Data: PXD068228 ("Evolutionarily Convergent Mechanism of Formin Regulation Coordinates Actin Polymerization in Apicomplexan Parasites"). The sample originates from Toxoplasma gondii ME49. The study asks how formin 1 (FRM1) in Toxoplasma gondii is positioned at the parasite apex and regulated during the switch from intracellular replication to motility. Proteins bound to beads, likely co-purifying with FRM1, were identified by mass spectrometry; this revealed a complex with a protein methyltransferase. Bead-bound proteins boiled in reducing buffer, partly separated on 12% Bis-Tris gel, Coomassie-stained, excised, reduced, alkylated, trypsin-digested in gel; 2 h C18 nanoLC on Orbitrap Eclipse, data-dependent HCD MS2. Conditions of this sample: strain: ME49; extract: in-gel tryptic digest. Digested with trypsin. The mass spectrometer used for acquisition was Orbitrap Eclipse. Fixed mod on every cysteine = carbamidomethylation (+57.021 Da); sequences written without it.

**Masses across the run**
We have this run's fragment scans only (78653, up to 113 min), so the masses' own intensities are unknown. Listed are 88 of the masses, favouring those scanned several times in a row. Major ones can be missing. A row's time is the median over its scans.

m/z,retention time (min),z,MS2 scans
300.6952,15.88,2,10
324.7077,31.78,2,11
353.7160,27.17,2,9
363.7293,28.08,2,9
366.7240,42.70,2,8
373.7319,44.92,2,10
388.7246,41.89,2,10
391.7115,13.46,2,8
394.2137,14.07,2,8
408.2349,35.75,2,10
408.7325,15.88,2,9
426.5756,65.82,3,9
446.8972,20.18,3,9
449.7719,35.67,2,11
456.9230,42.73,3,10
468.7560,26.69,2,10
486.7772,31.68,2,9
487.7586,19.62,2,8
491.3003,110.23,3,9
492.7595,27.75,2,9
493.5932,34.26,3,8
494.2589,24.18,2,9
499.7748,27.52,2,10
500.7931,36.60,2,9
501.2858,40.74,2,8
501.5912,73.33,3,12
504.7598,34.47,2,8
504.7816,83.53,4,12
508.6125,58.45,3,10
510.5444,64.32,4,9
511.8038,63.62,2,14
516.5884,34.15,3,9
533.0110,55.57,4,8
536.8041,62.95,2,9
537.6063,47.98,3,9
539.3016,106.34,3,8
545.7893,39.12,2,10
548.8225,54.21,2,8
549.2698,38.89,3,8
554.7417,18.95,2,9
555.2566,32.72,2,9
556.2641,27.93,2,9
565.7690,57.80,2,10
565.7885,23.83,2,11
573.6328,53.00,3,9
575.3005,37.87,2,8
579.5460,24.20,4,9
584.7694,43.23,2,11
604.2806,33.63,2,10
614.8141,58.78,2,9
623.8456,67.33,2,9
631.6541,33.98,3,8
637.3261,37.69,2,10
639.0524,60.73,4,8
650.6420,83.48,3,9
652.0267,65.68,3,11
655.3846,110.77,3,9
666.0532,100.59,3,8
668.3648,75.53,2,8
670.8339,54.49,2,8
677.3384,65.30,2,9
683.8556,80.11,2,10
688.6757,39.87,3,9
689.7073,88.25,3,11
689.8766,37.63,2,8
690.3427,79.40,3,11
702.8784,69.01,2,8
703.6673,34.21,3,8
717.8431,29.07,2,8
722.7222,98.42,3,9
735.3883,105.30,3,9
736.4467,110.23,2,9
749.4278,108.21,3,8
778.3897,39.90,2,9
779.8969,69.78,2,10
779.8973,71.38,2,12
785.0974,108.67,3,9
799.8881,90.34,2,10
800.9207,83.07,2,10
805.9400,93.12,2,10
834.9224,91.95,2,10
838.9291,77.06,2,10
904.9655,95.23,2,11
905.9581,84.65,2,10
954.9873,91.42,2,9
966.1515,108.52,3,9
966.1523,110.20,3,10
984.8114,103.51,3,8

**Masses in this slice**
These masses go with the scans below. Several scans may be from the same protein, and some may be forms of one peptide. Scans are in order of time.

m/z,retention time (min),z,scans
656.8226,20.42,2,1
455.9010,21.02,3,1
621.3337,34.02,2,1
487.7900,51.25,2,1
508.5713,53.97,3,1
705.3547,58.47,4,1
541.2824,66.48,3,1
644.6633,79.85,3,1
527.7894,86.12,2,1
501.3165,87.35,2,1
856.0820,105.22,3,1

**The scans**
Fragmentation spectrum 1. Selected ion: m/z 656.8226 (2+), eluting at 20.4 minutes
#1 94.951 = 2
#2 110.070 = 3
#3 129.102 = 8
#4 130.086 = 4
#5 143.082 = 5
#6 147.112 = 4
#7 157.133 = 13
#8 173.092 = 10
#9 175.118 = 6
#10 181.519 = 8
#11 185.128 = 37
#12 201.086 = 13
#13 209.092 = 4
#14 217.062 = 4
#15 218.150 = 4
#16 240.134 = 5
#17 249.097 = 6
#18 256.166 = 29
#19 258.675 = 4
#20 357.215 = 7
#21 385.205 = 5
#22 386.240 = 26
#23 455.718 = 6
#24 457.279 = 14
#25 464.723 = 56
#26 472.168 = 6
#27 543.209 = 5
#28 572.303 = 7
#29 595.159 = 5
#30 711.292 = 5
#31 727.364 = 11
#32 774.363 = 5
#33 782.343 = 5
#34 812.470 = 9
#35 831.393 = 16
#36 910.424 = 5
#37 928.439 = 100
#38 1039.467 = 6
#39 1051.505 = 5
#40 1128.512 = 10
Labelled peaks: y1-18 at 129.102 | y1-17 at 130.086 | int(AA) at 143.082 | y1 at 147.112 | a2 at 157.133 | int(AE-28) at 173.092 | b2 at 185.128 | int(AE) at 201.086 | y2 at 218.150 | int(APA) at 240.134 | b3 at 256.166 | a4 at 357.215 | b4 at 385.205 | y4 at 386.240 | y10-18^2+ at 455.718 | y5 at 457.279 | y10^2+ at 464.723 | int(PGSDD) at 472.168 | int(PGSDDA) at 543.209 | y6 at 572.303 | y8 at 774.363 | y9 at 831.393 | y10-18 at 910.424 | y10 at 928.439 | y11-18 at 1039.467 | y12 at 1128.512
Possible identities:
#1 LAAEPGSDDAPAAK: 99%

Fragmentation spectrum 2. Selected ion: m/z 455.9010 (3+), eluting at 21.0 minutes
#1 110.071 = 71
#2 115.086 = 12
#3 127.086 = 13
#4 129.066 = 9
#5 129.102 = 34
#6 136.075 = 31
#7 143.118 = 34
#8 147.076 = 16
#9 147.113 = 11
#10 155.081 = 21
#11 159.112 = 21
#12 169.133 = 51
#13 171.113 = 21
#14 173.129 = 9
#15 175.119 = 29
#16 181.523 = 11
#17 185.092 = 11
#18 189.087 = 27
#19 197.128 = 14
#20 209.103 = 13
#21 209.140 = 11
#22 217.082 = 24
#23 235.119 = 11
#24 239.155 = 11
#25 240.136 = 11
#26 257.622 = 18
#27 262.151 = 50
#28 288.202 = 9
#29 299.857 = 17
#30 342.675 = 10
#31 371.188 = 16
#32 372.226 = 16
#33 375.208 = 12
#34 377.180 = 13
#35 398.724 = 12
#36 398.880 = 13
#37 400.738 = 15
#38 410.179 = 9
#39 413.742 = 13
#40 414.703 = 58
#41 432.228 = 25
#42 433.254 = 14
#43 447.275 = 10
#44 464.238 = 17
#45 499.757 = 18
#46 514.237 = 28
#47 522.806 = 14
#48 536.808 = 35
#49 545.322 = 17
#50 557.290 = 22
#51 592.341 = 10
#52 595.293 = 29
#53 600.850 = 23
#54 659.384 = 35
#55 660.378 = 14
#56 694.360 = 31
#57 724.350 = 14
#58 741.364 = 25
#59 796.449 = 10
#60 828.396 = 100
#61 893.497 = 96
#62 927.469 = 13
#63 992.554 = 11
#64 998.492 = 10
Labelled peaks: imm(H) at 110.071 | y1 at 175.119 | y4^2+ at 257.622 | y2 at 262.151 | y6^2+ at 342.675 | y7^2+ at 371.188 | y3 at 377.180 | y12^3+ at 398.880 | y8^2+ at 414.703 | y9^2+ at 464.238 | y10^2+ at 499.757 | y4 at 514.237 | y7 at 741.364 | y8 at 828.396 | y9 at 927.469 | y10 at 998.492
Possible identities:
#1 GGGPVAVSGGLHDSR: 99%

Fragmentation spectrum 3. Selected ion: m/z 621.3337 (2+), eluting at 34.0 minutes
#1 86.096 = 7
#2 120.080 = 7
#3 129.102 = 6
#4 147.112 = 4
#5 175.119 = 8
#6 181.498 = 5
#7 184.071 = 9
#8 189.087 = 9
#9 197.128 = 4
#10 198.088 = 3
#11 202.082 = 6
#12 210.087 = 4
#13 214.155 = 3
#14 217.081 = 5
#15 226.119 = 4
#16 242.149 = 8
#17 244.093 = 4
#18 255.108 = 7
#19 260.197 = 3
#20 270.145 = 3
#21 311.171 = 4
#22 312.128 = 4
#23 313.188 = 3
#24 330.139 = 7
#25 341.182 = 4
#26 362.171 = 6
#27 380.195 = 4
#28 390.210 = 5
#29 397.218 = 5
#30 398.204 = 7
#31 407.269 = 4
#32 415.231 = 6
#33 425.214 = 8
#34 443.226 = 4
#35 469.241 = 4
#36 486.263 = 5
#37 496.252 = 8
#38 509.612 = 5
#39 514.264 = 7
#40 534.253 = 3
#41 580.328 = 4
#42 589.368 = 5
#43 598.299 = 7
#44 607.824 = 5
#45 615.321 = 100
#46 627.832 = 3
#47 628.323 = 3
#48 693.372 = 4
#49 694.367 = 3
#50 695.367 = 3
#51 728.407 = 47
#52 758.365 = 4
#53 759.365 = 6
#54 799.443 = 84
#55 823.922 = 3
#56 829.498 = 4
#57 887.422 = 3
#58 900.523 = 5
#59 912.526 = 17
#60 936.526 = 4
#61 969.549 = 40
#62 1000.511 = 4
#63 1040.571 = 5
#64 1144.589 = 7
Labelled peaks: imm(L/I) at 86.096 | y1 at 175.119 | b3-18 at 184.071 | b3 at 202.082 | int(PQ) at 226.119 | int(AGL) at 242.149 | b4-18 at 255.108 | b5-18 at 312.128 | int(AGLA) at 313.188 | b5 at 330.139 | y3 at 390.210 | a6 at 415.231 | b6-18 at 425.214 | b6 at 443.226 | b7-18 at 496.252 | b7 at 514.264 | y5-17 at 598.299 | y5 at 615.321 | y6 at 728.407 | y7 at 799.443 | y8 at 912.526 | y9 at 969.549
Possible identities:
#1 GGSAGLALPQSQR: 99%

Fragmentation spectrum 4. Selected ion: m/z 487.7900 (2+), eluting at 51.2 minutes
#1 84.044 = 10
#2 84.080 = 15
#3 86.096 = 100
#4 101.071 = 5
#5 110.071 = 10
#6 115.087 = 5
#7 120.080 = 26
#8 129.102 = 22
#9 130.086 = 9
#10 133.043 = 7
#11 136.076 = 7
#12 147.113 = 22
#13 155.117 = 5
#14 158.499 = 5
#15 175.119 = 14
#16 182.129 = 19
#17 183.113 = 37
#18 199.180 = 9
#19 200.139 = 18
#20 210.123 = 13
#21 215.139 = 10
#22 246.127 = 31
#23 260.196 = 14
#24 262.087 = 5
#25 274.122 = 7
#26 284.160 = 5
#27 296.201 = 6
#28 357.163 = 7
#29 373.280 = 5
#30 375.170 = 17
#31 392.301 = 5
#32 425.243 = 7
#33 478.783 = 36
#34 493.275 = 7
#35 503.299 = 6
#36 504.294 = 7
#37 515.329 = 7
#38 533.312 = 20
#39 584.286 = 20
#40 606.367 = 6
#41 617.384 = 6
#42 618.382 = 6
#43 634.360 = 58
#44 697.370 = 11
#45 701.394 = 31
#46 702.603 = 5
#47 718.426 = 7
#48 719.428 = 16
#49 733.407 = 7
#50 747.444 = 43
Labelled peaks: imm(Q-17) at 84.044 | imm(K-17) at 84.080 | imm(L/I) at 86.096 | a1 at 101.071 | y1-18 at 129.102 | y1-17 at 130.086 | imm(C(cam)) at 133.043 | y1 at 147.113 | a2 at 200.139 | b2-18 at 210.123 | int(IT) at 215.139 | int(CI-28) at 246.127 | y2 at 260.196 | int(TC) at 262.087 | int(CI) at 274.122 | y3 at 373.280 | int(ITC) at 375.170 | b4-17 at 425.243 | parent-18^2+ at 478.783 | y4 at 533.312 | b5-18 at 584.286 | y5 at 634.360 | b6-18 at 697.370 | y6 at 747.444
Possible identities:
#1 QVITCILK: 99%

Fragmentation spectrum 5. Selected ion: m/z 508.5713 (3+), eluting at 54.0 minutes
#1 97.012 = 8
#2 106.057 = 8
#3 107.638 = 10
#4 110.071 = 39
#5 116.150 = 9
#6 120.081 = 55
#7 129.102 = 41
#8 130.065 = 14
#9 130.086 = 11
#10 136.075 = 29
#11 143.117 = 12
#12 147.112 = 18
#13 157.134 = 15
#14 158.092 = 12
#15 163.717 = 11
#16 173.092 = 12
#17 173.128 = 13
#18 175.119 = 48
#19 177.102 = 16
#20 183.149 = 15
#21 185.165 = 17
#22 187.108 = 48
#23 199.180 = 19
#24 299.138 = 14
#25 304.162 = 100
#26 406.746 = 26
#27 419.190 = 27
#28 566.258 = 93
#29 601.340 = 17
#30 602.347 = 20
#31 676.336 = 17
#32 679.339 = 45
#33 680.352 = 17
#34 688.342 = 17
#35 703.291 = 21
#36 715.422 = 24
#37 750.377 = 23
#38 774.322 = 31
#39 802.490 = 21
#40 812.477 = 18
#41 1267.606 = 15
Labelled peaks: imm(F) at 120.081 | y1-17 at 158.092 | y1 at 175.119 | y2 at 304.162 | y3 at 419.190 | y4 at 566.258 | y5 at 679.339 | b7 at 703.291 | y6 at 750.377 | b8 at 774.322
Possible identities:
#1 SDAKDDAAALFDER: 99%

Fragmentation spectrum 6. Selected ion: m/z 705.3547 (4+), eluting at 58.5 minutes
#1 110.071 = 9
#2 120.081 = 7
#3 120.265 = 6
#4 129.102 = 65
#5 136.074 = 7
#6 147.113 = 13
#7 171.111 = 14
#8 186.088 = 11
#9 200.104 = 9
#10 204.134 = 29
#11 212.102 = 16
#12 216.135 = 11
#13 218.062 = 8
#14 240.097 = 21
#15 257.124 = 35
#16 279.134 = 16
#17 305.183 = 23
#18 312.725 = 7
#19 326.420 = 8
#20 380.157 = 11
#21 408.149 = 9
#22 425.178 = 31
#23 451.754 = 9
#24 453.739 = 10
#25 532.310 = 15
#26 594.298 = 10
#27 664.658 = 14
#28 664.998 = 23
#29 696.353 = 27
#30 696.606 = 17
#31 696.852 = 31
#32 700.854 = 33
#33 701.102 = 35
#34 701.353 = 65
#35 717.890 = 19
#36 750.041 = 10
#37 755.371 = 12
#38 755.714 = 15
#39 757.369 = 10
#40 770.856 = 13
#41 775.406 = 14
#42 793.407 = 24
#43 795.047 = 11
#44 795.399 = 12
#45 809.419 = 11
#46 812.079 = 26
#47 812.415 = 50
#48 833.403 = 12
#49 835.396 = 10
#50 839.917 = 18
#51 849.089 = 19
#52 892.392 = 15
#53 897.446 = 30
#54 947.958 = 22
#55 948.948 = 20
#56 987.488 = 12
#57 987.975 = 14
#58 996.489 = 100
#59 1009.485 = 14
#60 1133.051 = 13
Labelled peaks: y1-18 at 129.102 | imm(Y) at 136.074 | y1 at 147.113 | int(GL) at 171.111 | b2 at 186.088 | int(AQ) at 200.104 | y2 at 204.134 | int(SK) at 216.135 | b3-17 at 240.097 | b3 at 257.124 | y3 at 305.183 | b5-17 at 425.178 | y5 at 532.310 | b7-18 at 594.298 | y18^3+ at 664.658 | y18^3+ isotope at 664.998 | parent-18^4+ at 700.854 | parent-17^4+ at 701.102 | parent-17^4+ isotope at 701.353 | y13^2+ at 717.890 | y21^3+ at 755.371 | y14^2+ at 775.406 | y23^3+ at 812.079 | y23^3+ isotope at 812.415 | y15^2+ at 839.917 | y16^2+ at 897.446 | y17^2+ at 947.958 | y18-18^2+ at 987.488 | y18-17^2+ at 987.975 | y18^2+ at 996.489
Possible identities:
#1 QGAQGLGSKPTDEDALNRYEGVNLTGK: 99%

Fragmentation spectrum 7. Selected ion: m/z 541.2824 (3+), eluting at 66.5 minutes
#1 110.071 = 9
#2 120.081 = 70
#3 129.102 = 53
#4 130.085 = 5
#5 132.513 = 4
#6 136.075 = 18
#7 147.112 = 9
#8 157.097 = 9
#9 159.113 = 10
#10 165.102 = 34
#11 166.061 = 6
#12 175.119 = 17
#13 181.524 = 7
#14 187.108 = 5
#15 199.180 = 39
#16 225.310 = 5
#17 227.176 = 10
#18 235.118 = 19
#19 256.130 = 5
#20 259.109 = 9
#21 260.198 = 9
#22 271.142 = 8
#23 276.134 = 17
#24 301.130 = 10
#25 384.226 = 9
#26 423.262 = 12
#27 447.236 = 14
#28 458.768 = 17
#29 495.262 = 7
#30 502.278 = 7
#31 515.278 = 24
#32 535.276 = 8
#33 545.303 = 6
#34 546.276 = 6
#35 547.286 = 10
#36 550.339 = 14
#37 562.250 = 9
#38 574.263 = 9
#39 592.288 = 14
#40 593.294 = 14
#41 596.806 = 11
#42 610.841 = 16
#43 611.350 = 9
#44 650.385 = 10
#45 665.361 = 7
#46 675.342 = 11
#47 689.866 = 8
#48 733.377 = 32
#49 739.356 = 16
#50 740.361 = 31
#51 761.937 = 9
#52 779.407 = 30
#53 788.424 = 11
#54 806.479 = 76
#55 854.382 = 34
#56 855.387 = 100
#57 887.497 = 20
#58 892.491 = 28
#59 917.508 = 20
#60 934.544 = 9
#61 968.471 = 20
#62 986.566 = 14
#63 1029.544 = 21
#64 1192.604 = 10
Labelled peaks: imm(H) at 110.071 | a2 at 129.102 | imm(Y) at 136.075 | b2 at 157.097 | y1 at 175.119 | y8^2+ at 515.278 | parent-18^3+ at 535.276 | y4 at 550.339 | b6 at 593.294 | y9^2+ at 596.806 | y5 at 665.361 | y11^2+ at 689.866 | y12^2+ at 733.377 | y6 at 779.407 | y7 at 892.491 | y8 at 1029.544 | y9 at 1192.604
Possible identities:
#1 GVSSVYHINDYLVR: 99%
Likely also present: VSTLPHVVLLDSNAR (3+), giving b2 at 187.108 | y6 at 675.342 | y7 at 788.424 | y8 at 887.497 | y9 at 986.566

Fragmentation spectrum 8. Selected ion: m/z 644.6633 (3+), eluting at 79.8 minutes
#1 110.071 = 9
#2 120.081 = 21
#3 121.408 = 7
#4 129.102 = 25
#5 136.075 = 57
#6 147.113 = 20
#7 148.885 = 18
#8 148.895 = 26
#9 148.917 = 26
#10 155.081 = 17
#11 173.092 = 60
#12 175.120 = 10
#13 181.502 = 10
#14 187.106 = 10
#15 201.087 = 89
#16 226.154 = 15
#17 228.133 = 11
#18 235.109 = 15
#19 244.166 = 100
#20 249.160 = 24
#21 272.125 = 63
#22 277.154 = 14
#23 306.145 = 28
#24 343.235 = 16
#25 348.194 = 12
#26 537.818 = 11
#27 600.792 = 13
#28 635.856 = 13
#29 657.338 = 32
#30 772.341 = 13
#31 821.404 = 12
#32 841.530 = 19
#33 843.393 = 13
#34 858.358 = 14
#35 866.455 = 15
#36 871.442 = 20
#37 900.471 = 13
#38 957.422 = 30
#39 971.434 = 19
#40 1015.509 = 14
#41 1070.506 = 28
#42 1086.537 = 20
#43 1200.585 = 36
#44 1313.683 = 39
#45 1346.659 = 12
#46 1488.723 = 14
Labelled peaks: imm(H) at 110.071 | imm(F) at 120.081 | y1-18 at 129.102 | imm(Y) at 136.075 | y1 at 147.113 | a2 at 173.092 | b2 at 201.087 | y2-18 at 226.154 | int(LN) at 228.133 | int(AY) at 235.109 | y2 at 244.166 | int(YI-28) at 249.160 | b3 at 272.125 | int(YI) at 277.154 | int(AAY) at 306.145 | y3 at 343.235 | int(AYI) at 348.194 | y10^2+ at 600.792 | y11^2+ at 657.338 | y15^2+ at 866.455 | y7 at 900.471 | y8 at 1015.509 | y9 at 1086.537 | y10 at 1200.585 | y11 at 1313.683
Possible identities:
#1 AEAAYILNADCHFLVPK: 99%

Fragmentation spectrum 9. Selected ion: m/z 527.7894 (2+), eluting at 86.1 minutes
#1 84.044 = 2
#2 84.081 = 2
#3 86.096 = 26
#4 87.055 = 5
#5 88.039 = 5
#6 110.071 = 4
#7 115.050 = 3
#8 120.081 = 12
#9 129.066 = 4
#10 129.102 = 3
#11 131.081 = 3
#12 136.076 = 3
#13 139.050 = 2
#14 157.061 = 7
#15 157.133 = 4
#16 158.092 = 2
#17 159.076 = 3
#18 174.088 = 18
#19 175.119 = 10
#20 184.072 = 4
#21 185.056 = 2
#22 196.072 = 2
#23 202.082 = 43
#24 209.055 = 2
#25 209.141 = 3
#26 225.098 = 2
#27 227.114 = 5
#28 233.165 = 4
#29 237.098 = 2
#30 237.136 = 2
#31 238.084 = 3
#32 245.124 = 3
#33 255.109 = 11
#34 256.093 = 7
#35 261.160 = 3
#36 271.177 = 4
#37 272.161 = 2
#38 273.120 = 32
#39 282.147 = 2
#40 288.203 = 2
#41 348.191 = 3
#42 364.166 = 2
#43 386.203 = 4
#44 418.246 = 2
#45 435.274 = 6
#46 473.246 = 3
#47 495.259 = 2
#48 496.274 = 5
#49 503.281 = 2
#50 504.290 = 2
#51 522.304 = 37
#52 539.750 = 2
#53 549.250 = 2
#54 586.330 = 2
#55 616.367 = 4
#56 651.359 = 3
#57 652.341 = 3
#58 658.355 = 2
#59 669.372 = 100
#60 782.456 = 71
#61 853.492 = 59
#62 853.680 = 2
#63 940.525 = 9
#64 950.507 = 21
Labelled peaks: imm(L/I) at 86.096 | a1 at 87.055 | imm(F) at 120.081 | int(SA-28) at 131.081 | y1-17 at 158.092 | int(SA) at 159.076 | a2 at 174.088 | y1 at 175.119 | b2-18 at 184.072 | b2-17 at 185.056 | b2 at 202.082 | int(LF-28) at 233.165 | a3 at 245.124 | b3-18 at 255.109 | b3-17 at 256.093 | int(LF) at 261.160 | y2-17 at 271.177 | int(SAL) at 272.161 | b3 at 273.120 | y2 at 288.203 | int(LFS) at 348.191 | b4 at 386.203 | y3-17 at 418.246 | y3 at 435.274 | int(LFSF) at 495.259 | y4-18 at 504.290 | y4 at 522.304 | y5-18 at 651.359 | y5-17 at 652.341 | y5 at 669.372 | y6 at 782.456 | y7 at 853.492 | y8 at 940.525
Possible identities:
#1 NSALFSFLR: 99%

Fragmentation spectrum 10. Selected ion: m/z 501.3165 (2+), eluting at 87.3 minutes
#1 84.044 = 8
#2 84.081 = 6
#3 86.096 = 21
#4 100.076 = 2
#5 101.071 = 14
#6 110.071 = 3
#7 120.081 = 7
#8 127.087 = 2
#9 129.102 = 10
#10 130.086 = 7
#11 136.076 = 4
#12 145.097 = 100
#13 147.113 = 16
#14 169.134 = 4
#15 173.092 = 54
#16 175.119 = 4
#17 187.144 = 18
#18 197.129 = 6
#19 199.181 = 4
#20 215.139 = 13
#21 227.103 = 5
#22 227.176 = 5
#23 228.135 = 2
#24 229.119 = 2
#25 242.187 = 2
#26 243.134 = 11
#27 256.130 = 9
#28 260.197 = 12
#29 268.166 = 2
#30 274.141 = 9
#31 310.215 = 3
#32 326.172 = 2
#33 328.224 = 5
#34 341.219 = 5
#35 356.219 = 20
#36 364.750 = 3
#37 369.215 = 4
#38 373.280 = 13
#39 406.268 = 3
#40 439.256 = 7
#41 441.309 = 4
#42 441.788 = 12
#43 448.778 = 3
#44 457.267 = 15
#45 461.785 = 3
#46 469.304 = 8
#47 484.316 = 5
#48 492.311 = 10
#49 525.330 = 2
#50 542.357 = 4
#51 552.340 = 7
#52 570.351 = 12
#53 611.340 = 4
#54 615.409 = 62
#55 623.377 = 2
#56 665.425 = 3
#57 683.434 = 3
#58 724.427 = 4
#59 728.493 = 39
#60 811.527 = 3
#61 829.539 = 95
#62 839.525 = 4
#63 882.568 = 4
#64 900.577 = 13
Labelled peaks: imm(E-18) at 84.044 | imm(K-17) at 84.081 | imm(L/I) at 86.096 | y1-18 at 129.102 | y1-17 at 130.086 | a2 at 145.097 | y1 at 147.113 | b2 at 173.092 | int(TL-28) at 187.144 | int(TL-18) at 197.129 | int(LL-28) at 199.181 | int(TL) at 215.139 | int(LL) at 227.176 | y2-18 at 242.187 | int(LE) at 243.134 | b3-18 at 256.130 | y2 at 260.197 | b3 at 274.141 | int(TLL-18) at 310.215 | int(TLL) at 328.224 | int(LLE) at 356.219 | y6^2+ at 364.750 | b4-18 at 369.215 | y3 at 373.280 | y7-18^2+ at 406.268 | y8-18^2+ at 441.788 | int(TLLE) at 457.267 | int(LLEL) at 469.304 | y4-18 at 484.316 | parent-18^2+ at 492.311 | b6-18 at 611.340 | y5 at 615.409 | b7-18 at 724.427 | y6 at 728.493 | y7-18 at 811.527 | y7 at 829.539 | y8-18 at 882.568 | y8 at 900.577
Possible identities:
#1 TATLLELLK: 99%

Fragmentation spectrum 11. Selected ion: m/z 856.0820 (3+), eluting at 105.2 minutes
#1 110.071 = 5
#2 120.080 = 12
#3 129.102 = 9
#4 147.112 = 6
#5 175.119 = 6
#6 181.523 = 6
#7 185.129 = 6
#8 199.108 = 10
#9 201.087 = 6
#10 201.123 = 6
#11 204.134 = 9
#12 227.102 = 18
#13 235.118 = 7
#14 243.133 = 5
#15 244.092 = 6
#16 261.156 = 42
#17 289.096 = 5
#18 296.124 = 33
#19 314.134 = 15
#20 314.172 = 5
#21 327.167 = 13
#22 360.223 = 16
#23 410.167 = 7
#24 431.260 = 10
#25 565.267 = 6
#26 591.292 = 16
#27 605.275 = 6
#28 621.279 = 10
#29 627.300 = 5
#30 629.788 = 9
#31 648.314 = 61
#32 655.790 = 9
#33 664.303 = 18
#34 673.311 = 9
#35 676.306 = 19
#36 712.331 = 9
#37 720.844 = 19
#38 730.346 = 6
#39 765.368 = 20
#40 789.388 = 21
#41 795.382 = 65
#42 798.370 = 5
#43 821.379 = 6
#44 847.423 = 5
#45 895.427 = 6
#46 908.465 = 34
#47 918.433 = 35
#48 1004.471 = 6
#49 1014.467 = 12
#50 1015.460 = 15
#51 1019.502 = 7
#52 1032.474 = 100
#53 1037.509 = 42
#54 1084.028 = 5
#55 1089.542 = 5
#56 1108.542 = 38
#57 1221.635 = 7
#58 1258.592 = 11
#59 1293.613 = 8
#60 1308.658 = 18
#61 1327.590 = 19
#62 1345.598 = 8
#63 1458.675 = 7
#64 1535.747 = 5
Labelled peaks: imm(H) at 110.071 | imm(F) at 120.080 | y1-18 at 129.102 | y1 at 147.112 | int(AL) at 185.129 | int(PT) at 199.108 | int(AE) at 201.087 | int(SL) at 201.123 | y2 at 204.134 | int(PE) at 227.102 | b2 at 235.118 | int(LE) at 243.133 | int(EN) at 244.092 | y3 at 261.156 | int(GCA) at 289.096 | int(DPT-18) at 296.124 | int(DPT) at 314.134 | int(ALE) at 314.172 | int(PTGA) at 327.167 | y4 at 360.223 | y5 at 431.260 | b11^2+ at 565.267 | y6 at 591.292 | b6 at 605.275 | b12-17^2+ at 621.279 | int(PESLAE) at 627.300 | b12^2+ at 629.788 | y7 at 648.314 | b13-18^2+ at 664.303 | b13^2+ at 673.311 | b7 at 676.306 | b14-18^2+ at 720.844 | b15^2+ at 765.368 | b8 at 789.388 | y8 at 795.382 | b16-17^2+ at 821.379 | y9 at 908.465 | b9 at 918.433 | b10-18 at 1014.467 | b10-17 at 1015.460 | y10-18 at 1019.502 | b10 at 1032.474 | y10 at 1037.509 | y11 at 1108.542 | y12 at 1221.635 | y13 at 1308.658 | b13-18 at 1327.590 | b13 at 1345.598 | b14 at 1458.675
Possible identities:
#1 HPDPTGALENPESLAELFGCAVGGK: 99%

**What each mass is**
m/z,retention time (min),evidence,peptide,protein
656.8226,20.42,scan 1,LAAEPGSDDAPAAK,POLR1A
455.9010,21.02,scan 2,GGGPVAVSGGLHDSR,POLR1A
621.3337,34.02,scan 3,GGSAGLALPQSQR,POLR1A
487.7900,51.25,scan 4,QVITCILK,POLR1A
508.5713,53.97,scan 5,SDAKDDAAALFDER,POLR1A
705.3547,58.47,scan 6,QGAQGLGSKPTDEDALNRYEGVNLTGK,POLR1A
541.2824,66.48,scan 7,GVSSVYHINDYLVR,POLR1A
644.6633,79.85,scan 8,AEAAYILNADCHFLVPK,POLR1A
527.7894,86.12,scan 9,NSALFSFLR,POLR1A
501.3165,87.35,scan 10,TATLLELLK,POLR1A
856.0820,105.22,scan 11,HPDPTGALENPESLAELFGCAVGGK,POLR1A

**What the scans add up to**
- Scans 1, 2, 3, 4, 5, 6, 7, 8, 9, 10 and 11: 11 peptides of DNA-directed RNA polymerase subunit (POLR1A, S8F472). These scans cover residues 58-72, 169-181, 348-356, 372-385, 475-483, 497-521, 536-549, 779-792, 905-921, 1053-1060 and 1079-1105 of its 2768 residues.